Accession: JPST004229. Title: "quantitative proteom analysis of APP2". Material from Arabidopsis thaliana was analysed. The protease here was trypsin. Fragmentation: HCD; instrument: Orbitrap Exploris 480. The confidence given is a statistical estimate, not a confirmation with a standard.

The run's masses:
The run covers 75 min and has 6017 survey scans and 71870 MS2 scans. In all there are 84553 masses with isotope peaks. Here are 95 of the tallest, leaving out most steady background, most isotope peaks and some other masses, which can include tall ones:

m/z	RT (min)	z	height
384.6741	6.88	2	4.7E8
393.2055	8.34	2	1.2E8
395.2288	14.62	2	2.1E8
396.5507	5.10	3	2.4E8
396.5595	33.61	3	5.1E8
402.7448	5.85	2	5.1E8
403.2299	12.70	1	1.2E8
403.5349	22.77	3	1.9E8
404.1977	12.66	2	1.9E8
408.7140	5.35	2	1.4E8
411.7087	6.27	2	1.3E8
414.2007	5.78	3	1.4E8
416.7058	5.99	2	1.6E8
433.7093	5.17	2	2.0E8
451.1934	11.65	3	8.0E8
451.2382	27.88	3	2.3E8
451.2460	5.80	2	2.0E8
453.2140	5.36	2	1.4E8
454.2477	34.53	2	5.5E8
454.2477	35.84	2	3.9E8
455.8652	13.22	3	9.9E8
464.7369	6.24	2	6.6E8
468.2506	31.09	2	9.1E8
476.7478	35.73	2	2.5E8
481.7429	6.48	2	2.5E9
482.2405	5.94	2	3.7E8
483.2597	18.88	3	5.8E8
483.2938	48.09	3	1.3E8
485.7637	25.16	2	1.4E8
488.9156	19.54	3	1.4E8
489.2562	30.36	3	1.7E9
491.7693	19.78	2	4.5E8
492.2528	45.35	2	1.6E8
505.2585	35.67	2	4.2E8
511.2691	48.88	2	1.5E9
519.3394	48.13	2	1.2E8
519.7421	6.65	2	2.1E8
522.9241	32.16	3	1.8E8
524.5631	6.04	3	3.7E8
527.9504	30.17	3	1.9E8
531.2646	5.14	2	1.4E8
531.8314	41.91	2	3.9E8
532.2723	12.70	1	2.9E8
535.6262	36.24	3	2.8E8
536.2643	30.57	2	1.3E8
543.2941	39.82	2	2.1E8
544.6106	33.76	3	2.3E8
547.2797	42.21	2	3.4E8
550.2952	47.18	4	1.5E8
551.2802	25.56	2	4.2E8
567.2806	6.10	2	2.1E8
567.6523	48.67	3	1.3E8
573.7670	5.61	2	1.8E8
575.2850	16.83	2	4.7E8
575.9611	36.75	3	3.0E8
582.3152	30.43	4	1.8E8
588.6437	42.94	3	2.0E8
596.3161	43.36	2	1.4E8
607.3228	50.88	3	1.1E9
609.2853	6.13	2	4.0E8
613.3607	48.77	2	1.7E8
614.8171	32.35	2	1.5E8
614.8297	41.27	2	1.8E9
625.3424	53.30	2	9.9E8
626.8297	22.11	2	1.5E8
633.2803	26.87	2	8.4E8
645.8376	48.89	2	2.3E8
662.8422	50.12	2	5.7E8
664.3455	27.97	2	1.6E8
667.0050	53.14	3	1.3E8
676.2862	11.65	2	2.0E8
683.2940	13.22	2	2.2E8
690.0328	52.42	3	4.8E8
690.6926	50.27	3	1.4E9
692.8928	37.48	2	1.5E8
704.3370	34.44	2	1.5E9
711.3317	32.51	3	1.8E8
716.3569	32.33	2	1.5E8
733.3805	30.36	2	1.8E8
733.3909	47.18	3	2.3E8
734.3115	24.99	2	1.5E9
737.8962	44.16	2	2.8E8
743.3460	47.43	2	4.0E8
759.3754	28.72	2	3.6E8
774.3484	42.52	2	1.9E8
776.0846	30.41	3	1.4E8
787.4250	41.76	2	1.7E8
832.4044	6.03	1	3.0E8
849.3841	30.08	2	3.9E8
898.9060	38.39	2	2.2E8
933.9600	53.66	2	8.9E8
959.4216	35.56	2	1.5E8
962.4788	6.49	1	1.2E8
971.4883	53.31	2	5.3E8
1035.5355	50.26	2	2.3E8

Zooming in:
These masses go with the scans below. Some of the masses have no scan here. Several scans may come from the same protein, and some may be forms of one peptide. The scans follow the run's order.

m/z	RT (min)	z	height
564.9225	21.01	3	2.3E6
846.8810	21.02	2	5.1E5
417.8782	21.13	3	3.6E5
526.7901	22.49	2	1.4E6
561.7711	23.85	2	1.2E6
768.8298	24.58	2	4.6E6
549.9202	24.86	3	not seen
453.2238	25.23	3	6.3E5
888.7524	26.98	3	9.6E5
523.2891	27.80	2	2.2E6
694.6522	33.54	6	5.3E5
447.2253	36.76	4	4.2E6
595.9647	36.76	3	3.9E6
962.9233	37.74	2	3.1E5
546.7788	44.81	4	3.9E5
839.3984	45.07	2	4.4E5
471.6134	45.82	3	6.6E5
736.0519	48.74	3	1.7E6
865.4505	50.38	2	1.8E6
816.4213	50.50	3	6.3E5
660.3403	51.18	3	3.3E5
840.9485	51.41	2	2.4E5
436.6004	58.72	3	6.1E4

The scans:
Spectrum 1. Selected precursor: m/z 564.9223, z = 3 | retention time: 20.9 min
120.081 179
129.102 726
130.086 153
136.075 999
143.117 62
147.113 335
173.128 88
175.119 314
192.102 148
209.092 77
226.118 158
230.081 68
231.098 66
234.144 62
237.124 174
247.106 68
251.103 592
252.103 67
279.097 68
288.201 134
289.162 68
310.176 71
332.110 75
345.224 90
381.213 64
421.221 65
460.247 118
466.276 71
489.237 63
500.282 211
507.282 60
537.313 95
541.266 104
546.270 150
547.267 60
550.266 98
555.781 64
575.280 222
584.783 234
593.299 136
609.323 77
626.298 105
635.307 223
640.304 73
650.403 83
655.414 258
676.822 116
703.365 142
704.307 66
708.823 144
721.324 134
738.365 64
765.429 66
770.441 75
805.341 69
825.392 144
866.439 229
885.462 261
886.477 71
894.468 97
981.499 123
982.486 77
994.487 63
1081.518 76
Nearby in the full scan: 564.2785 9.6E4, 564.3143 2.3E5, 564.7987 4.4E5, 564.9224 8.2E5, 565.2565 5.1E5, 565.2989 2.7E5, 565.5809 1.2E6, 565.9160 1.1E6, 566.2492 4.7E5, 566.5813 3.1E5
Best candidate: RYTENGM[+15.9949]SEDLAYK
ID confidence: very high, 99%
Protein: Ketol-acid reductoisomerase, chloroplastic (At3g58610, Q05758)
Assigned peaks:
136.075 immonium Y
129.102 y1-H2O
147.113 y1
130.086 y1-NH3
825.392 y7
721.324 b6
550.266 b4
609.323 y5
332.110 int. SED
310.176 y2
421.221 b3
381.213 y3
738.365 y6
Looks chimeric with: DYM[+15.9949]TSSQYKDDVAR/3 at m/z 565.58, with y1 175.119, b2 279.097, y3 345.224, y4 460.247, y5 575.280, y7 866.439, y8 994.487, y9 1081.518

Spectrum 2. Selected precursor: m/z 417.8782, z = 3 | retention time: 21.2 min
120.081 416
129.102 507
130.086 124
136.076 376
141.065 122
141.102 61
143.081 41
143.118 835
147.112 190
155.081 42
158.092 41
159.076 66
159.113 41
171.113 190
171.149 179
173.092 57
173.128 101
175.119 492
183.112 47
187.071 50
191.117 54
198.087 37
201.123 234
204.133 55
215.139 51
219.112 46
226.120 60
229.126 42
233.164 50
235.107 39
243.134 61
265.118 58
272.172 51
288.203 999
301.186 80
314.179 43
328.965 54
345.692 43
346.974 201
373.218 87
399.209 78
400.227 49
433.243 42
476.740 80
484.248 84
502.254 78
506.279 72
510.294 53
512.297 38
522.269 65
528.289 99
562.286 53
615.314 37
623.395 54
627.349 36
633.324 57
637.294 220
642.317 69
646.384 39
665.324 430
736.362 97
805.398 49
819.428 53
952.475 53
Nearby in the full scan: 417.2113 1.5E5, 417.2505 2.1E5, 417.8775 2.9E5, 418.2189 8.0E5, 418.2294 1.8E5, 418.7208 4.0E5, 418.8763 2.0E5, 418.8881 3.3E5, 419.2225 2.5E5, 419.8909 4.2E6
Best candidate: ADIFDKETGQK
ID confidence: high, 90%
Protein: Nudix hydrolase 14, chloroplastic (NUDT14, Q9SZ63)
Assigned peaks:
129.102 y1-H2O
120.081 immonium F
147.112 y1
130.086 y1-NH3
476.740 y8++
159.076 a2
952.475 y8
562.286 y5
187.071 b2
805.398 y7
345.692 y6++
433.243 y4

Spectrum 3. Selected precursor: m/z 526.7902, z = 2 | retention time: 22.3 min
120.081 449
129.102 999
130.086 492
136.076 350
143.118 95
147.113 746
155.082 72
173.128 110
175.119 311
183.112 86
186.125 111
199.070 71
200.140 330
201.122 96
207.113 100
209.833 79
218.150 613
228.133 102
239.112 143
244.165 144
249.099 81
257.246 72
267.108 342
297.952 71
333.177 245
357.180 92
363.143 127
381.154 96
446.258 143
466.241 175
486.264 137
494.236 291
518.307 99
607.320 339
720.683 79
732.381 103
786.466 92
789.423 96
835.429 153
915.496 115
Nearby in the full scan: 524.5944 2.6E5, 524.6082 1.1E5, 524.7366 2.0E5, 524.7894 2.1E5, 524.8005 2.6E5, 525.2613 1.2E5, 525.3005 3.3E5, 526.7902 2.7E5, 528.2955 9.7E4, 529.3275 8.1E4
Best candidate: HENIIIDAK
ID confidence: very high, 99%
Protein: Probable N-acetyl-gamma-glutamyl-phosphate reductase, chloroplastic (At2g19940, Q93Z70)
Assigned peaks:
129.102 y1-H2O
147.113 y1
218.150 y2
130.086 y1-NH3
267.108 b2
607.320 b5
200.140 y2-H2O
494.236 b4
333.177 y3
466.241 a4
835.429 b7
446.258 y4
239.112 a2
363.143 b3-H2O
228.133 int. NI
381.154 b3
201.122 y2-NH3
786.466 y7
249.099 b2-H2O

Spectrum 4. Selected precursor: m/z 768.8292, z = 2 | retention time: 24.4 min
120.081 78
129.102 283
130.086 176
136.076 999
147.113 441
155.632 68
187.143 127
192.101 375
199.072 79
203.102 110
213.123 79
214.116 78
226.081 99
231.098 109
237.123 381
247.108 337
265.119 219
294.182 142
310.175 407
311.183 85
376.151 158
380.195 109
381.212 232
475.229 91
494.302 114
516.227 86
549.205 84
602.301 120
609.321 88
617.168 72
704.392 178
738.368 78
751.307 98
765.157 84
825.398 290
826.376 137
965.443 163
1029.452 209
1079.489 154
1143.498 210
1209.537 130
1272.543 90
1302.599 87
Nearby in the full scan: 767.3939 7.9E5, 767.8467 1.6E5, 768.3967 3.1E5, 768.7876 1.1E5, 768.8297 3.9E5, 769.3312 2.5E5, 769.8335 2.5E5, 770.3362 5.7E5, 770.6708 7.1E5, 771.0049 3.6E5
Against scan 1, this peptide measures about 156.10 Da lighter. Shared peaks include that scan's y1, y2, y3, y5, y6 and y7. Moved by the same mass: scan 1's b3 to 265.119 (b2 here).
Best candidate: YTENGM[+15.9949]SEDLAYK
ID confidence: very high, 99%
Protein: Ketol-acid reductoisomerase, chloroplastic (At3g58610, Q05758)
Assigned peaks:
136.076 immonium Y
147.113 y1
310.175 y2
237.123 a2
247.108 b2-H2O
825.398 y7
129.102 y1-H2O
381.212 y3
265.119 b2
1143.498 y10
1029.452 y9
130.086 y1-NH3
376.151 b3-H2O
494.302 y4
203.102 int. TE-CO
231.098 int. TE
1272.543 y11
609.321 y5
738.368 y6

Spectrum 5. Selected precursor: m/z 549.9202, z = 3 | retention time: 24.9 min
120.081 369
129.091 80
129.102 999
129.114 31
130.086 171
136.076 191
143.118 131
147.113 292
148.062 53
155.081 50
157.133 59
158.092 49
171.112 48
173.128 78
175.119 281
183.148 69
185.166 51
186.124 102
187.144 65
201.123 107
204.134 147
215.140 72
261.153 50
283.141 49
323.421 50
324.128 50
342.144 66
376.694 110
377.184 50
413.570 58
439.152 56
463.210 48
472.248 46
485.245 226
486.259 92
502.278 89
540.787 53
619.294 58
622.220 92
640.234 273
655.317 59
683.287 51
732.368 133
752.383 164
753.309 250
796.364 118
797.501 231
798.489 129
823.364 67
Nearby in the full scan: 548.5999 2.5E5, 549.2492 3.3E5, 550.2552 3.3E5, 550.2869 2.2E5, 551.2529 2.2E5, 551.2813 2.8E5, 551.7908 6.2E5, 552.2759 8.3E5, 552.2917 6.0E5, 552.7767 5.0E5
Best candidate: DHADSNIVIM[+15.9949]M[+15.9949]AGNK
ID confidence: very high, 99%
Protein: Ras-related protein RABA2c (RABA2C, Q96283) (or a close relative)
Assigned peaks:
129.102 y1-H2O
147.113 y1
640.234 b6
753.309 b7
130.086 y1-NH3
732.368 y7-CH4SO
796.364 y7
622.220 b6-H2O
342.144 y6++
439.152 b4
683.287 y6
324.128 b3
261.153 y2
472.248 y5-CH4SO

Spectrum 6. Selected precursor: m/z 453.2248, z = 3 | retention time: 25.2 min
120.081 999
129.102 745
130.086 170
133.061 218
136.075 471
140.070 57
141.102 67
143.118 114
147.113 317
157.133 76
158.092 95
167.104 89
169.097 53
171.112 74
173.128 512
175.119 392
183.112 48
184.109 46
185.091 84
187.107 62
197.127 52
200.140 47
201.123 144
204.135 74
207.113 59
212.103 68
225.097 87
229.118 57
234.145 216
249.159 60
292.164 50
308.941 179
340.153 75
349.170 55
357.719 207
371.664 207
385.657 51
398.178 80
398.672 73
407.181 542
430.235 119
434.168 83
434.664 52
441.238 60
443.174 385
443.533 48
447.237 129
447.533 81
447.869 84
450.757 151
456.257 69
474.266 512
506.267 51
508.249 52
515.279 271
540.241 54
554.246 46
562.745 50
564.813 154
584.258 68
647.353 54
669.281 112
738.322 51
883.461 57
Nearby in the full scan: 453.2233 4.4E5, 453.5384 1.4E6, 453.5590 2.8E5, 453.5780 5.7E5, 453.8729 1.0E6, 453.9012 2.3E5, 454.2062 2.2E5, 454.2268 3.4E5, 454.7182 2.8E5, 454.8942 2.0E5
Best candidate: SLSHDEINLDSK
ID confidence: very high, 99%
Protein: Protoporphyrinogen oxidase 2, chloroplastic/mitochondrial (PPOX2, Q8S9J1)
Assigned peaks:
129.102 y1-H2O
173.128 a2
147.113 y1
234.145 y2
130.086 y1-NH3
201.123 b2
669.281 b6
349.170 y3
540.241 b5
183.112 b2-H2O
554.246 b10-NH3++

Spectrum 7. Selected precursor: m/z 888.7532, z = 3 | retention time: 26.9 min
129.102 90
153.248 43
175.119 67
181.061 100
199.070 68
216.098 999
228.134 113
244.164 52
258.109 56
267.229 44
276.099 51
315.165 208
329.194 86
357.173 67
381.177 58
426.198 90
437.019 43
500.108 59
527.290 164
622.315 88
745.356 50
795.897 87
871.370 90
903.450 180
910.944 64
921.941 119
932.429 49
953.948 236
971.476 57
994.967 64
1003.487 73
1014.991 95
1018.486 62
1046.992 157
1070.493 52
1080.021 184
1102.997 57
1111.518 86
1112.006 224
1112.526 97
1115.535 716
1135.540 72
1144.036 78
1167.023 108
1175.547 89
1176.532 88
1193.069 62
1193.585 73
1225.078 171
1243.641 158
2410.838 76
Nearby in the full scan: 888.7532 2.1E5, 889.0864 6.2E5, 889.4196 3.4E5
Best candidate: SQVQESVSNDTM[+15.9949]VKPDSSTTPTPGR
ID confidence: very high, 99%
Protein: Phototropin-2 (PHOT2, P93025)
Assigned peaks:
216.098 b2
1115.535 y11
953.948 y18++
315.165 b3
903.450 y9
1225.078 y23++
527.290 y5
1243.641 y12
1046.992 y20++
921.941 y18-CH4SO++
228.134 int. QV
1167.023 y22-NH3++
1014.991 y20-CH4SO++
426.198 b4-NH3
1175.547 y22++
622.315 y12++
795.897 y15++
329.194 y3
1111.518 y21++
1003.487 y19++
199.070 b2-NH3
175.119 y1
994.967 y19-NH3++
1018.486 y10
971.476 y19-CH4SO++
1102.997 y21-NH3++
258.109 int. QE
745.356 y14++

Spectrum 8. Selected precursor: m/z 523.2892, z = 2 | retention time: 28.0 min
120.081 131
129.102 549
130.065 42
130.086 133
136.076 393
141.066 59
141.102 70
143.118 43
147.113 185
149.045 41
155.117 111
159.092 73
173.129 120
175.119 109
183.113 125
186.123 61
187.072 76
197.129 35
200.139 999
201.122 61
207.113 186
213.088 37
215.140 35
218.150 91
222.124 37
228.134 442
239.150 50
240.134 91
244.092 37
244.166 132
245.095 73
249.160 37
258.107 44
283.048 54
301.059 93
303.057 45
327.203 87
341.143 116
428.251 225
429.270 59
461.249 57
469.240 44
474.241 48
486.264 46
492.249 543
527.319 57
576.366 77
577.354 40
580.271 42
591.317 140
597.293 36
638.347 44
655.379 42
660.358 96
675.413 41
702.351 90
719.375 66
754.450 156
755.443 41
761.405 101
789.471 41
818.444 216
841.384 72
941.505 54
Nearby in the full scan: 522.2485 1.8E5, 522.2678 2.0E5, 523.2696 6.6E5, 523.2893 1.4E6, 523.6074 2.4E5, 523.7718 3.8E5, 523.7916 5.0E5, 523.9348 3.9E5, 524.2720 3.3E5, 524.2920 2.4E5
Best candidate: NIVQVPM[+15.9949]TK
ID confidence: very high, 99%
Protein: Small ribosomal subunit protein uS5c (rps5, P93014)
Assigned peaks:
200.139 a2
129.102 y1-H2O
492.249 y4
228.134 b2
428.251 y4-CH4SO
818.444 y7
147.113 y1
754.450 y7-CH4SO
591.317 y5
130.086 y1-NH3
702.351 y6-NH3
327.203 b3
719.375 y6
527.319 y5-CH4SO
474.241 y4-H2O
655.379 y6-CH4SO

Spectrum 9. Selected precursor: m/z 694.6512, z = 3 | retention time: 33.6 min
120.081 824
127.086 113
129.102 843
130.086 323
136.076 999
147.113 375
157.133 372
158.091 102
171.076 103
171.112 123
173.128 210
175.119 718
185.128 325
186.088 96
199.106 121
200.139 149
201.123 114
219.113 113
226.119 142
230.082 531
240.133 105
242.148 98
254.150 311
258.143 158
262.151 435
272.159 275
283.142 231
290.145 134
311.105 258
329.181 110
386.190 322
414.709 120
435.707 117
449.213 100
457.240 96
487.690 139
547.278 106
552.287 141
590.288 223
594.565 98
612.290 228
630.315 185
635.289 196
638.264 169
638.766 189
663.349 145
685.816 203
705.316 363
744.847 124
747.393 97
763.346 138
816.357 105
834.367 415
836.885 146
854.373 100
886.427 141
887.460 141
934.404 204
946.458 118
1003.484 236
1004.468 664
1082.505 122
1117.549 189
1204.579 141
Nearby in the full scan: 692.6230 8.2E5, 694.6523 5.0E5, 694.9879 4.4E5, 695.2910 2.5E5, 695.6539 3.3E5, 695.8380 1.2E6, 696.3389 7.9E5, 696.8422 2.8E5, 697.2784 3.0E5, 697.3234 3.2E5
Best candidate: RYEADQGNFSTLM[+15.9949]AGNYK at M+1
ID confidence: low, 55%
Protein: Retinal-binding protein (TOPTELOMERE.1, F4K7W6), if the peptide is right
Assigned peaks:
136.076 immonium Y
129.102 y1-H2O
120.081 immonium F
147.113 y1
130.086 y1-NH3
934.404 b8
635.289 b5
552.287 y5
763.346 b6
449.213 b3

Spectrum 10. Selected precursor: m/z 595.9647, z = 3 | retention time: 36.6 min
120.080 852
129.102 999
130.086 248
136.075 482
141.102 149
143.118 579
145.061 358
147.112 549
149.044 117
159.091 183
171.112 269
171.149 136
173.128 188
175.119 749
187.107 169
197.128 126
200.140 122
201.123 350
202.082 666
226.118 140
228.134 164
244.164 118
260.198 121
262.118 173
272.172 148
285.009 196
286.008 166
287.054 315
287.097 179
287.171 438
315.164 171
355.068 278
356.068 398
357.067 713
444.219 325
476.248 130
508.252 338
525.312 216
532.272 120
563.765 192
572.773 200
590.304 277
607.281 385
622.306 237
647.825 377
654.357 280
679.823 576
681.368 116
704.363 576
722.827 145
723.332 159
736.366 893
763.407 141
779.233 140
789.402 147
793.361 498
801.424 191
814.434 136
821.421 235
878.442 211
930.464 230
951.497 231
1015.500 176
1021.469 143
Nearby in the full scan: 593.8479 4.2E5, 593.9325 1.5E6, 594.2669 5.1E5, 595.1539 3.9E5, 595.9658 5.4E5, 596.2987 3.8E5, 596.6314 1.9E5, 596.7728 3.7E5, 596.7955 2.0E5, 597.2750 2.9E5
Best candidate: SGGLLDVEHDM[+15.9949]EALKR
ID confidence: very high, 99%
Protein: Threonine synthase 1, chloroplastic (TS1, Q9S7B5)
Assigned peaks:
736.366 y12++
175.119 y1
202.082 b3
679.823 y11++
704.363 y12-CH4SO++
287.171 a4
647.825 y11-CH4SO++
145.061 b2
508.252 y8++
590.304 y10-CH4SO++
622.306 y10++
821.421 y14++
951.497 y8-CH4SO
878.442 y7
572.773 y9++
563.765 y9-H2O++
1015.500 y8
315.164 b4
228.134 int. GGL
763.407 y6
200.140 y3-NH3++

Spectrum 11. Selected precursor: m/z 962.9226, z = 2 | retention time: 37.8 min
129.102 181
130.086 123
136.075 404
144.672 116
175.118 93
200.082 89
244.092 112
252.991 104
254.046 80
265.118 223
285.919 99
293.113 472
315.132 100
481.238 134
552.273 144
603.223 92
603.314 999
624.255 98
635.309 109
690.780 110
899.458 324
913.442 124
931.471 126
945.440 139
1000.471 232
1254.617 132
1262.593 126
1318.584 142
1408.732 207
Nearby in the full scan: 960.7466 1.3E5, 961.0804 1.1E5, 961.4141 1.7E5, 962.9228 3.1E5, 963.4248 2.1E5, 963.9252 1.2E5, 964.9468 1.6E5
Best candidate: YEADQGNFSTLM[+15.9949]AGNYK
ID confidence: high, 90%
Protein: Retinal-binding protein (TOPTELOMERE.1, F4K7W6)
Assigned peaks:
293.113 b2
136.075 immonium Y
1000.471 y9
265.118 a2
129.102 y1-H2O
552.273 y5
1318.584 y12
481.238 y4
913.442 y8
130.086 y1-NH3
635.309 y6-CH4SO

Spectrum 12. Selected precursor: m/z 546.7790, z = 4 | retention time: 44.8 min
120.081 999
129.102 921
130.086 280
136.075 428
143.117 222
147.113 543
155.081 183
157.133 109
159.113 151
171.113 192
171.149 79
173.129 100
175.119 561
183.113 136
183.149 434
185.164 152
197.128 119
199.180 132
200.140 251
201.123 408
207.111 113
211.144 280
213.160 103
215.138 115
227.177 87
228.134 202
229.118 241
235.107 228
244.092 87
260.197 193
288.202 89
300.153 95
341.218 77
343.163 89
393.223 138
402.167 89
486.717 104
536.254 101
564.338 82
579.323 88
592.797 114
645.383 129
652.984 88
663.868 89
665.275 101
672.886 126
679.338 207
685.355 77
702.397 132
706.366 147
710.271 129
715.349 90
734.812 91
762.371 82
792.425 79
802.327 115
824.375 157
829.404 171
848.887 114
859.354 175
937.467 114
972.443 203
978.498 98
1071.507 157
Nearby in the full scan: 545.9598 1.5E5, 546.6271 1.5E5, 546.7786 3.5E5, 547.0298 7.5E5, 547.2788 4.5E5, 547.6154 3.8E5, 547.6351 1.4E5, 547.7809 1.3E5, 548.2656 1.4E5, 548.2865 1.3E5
Best candidate: none found

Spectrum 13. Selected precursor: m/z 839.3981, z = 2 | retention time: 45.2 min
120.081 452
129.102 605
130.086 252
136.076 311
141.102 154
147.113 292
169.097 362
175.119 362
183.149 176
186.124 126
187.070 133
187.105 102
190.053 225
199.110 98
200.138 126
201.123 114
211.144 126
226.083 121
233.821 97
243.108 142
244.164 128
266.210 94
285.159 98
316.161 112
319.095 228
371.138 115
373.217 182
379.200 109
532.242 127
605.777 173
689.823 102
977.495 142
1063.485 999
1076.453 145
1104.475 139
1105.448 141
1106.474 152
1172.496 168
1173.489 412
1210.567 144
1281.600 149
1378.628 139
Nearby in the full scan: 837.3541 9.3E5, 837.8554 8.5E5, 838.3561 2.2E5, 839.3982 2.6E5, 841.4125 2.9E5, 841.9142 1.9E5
Best candidate: EGLPAFPM[+31.9898]GNIDQTR
ID confidence: low, 40%
Protein: Ketol-acid reductoisomerase, chloroplastic (At3g58610, Q05758), if the peptide is right
Assigned peaks:
1063.485 y9
120.081 immonium F
175.119 y1
605.777 y10++
1281.600 y11
1210.567 y10
1378.628 y12
187.070 b2
532.242 y9++
379.200 b4-H2O
689.823 y12++

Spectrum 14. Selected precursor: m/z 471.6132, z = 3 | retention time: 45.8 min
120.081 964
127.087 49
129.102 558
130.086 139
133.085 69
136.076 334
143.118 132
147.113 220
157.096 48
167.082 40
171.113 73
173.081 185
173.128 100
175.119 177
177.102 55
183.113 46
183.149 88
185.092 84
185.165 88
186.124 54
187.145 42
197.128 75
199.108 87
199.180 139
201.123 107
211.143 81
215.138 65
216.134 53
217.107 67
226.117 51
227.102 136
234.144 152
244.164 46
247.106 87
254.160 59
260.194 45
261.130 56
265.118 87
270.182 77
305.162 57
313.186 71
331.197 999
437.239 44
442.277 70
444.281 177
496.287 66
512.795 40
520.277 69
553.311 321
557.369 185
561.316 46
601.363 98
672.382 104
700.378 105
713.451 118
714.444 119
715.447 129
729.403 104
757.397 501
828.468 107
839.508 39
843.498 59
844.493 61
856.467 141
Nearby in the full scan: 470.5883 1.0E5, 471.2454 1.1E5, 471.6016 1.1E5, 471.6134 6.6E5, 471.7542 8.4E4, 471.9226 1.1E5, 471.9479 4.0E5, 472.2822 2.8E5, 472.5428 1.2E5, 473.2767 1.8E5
Best candidate: RPLEGFGVLIPSK
ID confidence: very high, 99%
Protein: Protoporphyrinogen oxidase 2, chloroplastic/mitochondrial (PPOX2, Q8S9J1)
Assigned peaks:
331.197 y3
120.081 immonium F
129.102 y1-H2O
757.397 b7
553.311 b5
147.113 y1
557.369 y5
175.119 b3-H2O++
444.281 y4
234.144 y2
856.467 b8
130.086 y1-NH3
713.451 y7
828.468 a8
700.378 b6
729.403 a7
672.382 a6
183.149 int. PL-CO
185.092 int. PS
211.143 int. PL
270.182 y5-H2O++
313.186 y3-H2O
496.287 b4
843.498 y8-NH3
254.160 b2
216.134 y2-H2O
157.096 y3-H2O++
167.082 int. PS-H2O

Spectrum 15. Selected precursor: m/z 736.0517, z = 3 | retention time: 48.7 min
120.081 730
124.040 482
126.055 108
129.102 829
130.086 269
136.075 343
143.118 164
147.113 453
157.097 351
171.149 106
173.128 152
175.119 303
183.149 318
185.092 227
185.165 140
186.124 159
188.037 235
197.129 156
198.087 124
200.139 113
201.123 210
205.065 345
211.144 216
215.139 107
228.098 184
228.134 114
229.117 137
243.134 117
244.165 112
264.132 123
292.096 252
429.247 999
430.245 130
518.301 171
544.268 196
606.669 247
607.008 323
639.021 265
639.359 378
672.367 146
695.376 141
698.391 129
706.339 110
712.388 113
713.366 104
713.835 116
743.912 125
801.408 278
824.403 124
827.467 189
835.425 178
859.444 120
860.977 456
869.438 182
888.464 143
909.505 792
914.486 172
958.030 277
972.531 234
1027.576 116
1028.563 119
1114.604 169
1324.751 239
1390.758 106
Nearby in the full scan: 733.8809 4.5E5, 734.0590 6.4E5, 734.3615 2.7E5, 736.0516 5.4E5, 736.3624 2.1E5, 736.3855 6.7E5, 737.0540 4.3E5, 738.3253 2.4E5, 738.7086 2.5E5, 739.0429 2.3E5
Best candidate: GM[+15.9949]SPPPLDAPLSIIEKDPNAK
ID confidence: very high, 99%
Protein: Phototropin-2 (PHOT2, P93025)
Assigned peaks:
429.247 y4
129.102 y1-H2O
909.505 y17++
860.977 y16++
147.113 y1
639.359 y18+++ iso1
205.065 b2
801.408 y7
958.030 y18++
130.086 y1-NH3
639.021 y18+++
292.096 b3
1324.751 y12
201.123 y2-NH3
544.268 y5
228.098 b3-CH4SO
914.486 y8
1114.604 y10
672.367 y6
698.391 y13++
1027.576 y9
200.139 y2-H2O

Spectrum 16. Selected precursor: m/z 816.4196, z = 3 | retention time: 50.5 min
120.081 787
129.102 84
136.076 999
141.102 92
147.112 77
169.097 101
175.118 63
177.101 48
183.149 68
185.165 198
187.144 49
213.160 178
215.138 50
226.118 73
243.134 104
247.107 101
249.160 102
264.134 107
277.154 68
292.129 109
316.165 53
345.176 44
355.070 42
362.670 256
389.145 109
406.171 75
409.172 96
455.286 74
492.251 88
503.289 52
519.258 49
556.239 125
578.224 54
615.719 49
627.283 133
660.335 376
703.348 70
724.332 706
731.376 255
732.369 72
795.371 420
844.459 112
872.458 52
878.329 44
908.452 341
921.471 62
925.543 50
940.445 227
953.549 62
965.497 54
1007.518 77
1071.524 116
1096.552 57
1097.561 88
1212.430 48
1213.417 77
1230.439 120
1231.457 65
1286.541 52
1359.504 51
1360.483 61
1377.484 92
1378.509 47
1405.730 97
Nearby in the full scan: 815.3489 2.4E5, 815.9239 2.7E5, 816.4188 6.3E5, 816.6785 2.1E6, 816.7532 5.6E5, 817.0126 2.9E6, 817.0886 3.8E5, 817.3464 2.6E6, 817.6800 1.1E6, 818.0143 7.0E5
Best candidate: IVLELPAGM[+15.9949]LDDDKGDFVGTAVR
ID confidence: high, 90%
Protein: Nudix hydrolase 14, chloroplastic (NUDT14, Q9SZ63)
Assigned peaks:
120.081 immonium F
940.445 y18++
185.165 a2
213.160 b2
455.286 b4
175.118 y1
921.471 y9
503.289 y5

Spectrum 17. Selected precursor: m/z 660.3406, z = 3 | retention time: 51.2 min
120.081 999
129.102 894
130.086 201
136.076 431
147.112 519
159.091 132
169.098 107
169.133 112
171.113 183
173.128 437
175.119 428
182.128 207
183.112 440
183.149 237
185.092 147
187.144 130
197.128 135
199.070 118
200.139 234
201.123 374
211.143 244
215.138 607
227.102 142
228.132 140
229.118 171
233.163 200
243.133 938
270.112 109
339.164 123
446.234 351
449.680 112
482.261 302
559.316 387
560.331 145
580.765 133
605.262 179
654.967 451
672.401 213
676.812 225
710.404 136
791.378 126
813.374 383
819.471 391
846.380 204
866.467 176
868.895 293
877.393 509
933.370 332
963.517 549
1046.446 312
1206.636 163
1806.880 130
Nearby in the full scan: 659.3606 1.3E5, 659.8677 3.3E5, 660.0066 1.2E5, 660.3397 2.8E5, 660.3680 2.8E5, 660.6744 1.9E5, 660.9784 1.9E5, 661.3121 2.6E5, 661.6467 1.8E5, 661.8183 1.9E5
Best candidate: NREQM[+15.9949]EEILFLLSPSR at M+1
ID confidence: high, 90%
Protein: Retinal-binding protein (TOPTELOMERE.1, F4K7W6)
Assigned peaks:
120.081 immonium F
175.119 y1
819.471 y7
559.316 y5
446.234 y4
933.370 b7
1046.446 b8
672.401 y6

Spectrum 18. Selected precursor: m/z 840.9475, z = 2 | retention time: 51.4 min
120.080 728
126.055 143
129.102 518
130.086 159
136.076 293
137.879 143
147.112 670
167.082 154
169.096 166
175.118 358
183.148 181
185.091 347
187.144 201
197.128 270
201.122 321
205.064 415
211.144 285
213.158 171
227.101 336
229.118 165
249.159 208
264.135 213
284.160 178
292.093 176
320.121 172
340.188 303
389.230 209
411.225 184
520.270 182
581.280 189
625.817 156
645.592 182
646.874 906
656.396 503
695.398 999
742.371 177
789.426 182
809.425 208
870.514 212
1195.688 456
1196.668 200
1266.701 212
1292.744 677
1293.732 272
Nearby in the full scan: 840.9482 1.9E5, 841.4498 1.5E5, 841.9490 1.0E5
Against scan 15, the neutral mass is about 525.25 Da lighter. Recurring here: that scan's b2, b3 and y1. Shifted by that mass, divided by the ion's charge: that scan's y17++ to 646.874 (y12++ here), y18++ to 695.398 (y13++ here).
Best candidate: GM[+15.9949]SPPPLDAPLSIIEK
ID confidence: high, 90%
Protein: Phototropin-2 (PHOT2, P93025)
Assigned peaks:
695.398 y13++
646.874 y12++
1292.744 y12
147.112 y1
129.102 y1-H2O
1195.688 y11
205.064 b2
870.514 y8
292.093 b3
130.086 y1-NH3

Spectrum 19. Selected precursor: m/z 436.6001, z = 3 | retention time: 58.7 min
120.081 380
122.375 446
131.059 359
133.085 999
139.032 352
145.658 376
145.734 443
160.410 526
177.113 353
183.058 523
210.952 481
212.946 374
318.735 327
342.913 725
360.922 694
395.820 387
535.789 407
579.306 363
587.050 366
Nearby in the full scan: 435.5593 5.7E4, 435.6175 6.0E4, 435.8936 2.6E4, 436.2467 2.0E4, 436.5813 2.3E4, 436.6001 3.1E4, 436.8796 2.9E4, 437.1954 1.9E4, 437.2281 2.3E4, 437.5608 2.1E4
Best candidate: not identified

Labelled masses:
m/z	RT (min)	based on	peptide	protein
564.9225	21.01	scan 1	RYTENGM[+15.9949]SEDLAYK	At3g58610
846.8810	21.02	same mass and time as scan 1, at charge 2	RYTENGM[+15.9949]SEDLAYK	At3g58610
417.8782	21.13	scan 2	ADIFDKETGQK	NUDT14
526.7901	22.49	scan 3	HENIIIDAK	At2g19940
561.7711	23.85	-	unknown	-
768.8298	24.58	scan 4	YTENGM[+15.9949]SEDLAYK	At3g58610
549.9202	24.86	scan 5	DHADSNIVIM[+15.9949]M[+15.9949]AGNK	RABA2C (or a close relative)
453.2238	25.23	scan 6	SLSHDEINLDSK	PPOX2
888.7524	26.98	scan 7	SQVQESVSNDTM[+15.9949]VKPDSSTTPTPGR	PHOT2
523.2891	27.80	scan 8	NIVQVPM[+15.9949]TK	rps5
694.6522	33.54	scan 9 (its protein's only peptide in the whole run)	RYEADQGNFSTLM[+15.9949]AGNYK at M+1 (uncertain)	TOPTELOMERE.1, if the peptide is right (rests on one peptide)
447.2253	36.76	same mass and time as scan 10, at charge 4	SGGLLDVEHDM[+15.9949]EALKR	TS1
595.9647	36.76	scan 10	SGGLLDVEHDM[+15.9949]EALKR	TS1
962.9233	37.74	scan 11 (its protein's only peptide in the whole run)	YEADQGNFSTLM[+15.9949]AGNYK	TOPTELOMERE.1 (rests on one peptide)
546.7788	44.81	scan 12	unknown	-
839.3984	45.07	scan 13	EGLPAFPM[+31.9898]GNIDQTR (only a guess)	At3g58610, if the peptide is right
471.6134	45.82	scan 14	RPLEGFGVLIPSK	PPOX2
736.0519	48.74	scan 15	GM[+15.9949]SPPPLDAPLSIIEKDPNAK	PHOT2
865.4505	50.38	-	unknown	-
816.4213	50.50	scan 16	IVLELPAGM[+15.9949]LDDDKGDFVGTAVR	NUDT14
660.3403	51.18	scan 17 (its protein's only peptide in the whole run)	NREQM[+15.9949]EEILFLLSPSR at M+1	TOPTELOMERE.1 (rests on one peptide)
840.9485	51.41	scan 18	GM[+15.9949]SPPPLDAPLSIIEK	PHOT2
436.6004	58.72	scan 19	unknown	-

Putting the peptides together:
- Scans 1 and 4: 2 peptides of Ketol-acid reductoisomerase, chloroplastic (At3g58610, Q05758). These scans cover residues 331-344 of its 591 residues. Scan 13 may belong here too.
- Scans 2 and 16: 2 peptides of Nudix hydrolase 14, chloroplastic (NUDT14, Q9SZ63). These scans cover residues 122-132 and 171-193 of its 309 residues.
- Scans 6 and 14: 2 peptides of Protoporphyrinogen oxidase 2, chloroplastic/mitochondrial (PPOX2, Q8S9J1). These scans cover residues 256-267 and 350-362 of its 508 residues.
- Scans 7, 15 and 18: 3 peptides of Phototropin-2 (PHOT2, P93025). These scans cover residues 284-308 and 874-894 of its 915 residues.
- Scans 11 and 17: 2 peptides of Retinal-binding protein (TOPTELOMERE.1, F4K7W6). These scans cover residues 77-92 and 427-443 of its 479 residues. Scan 9 may belong here too.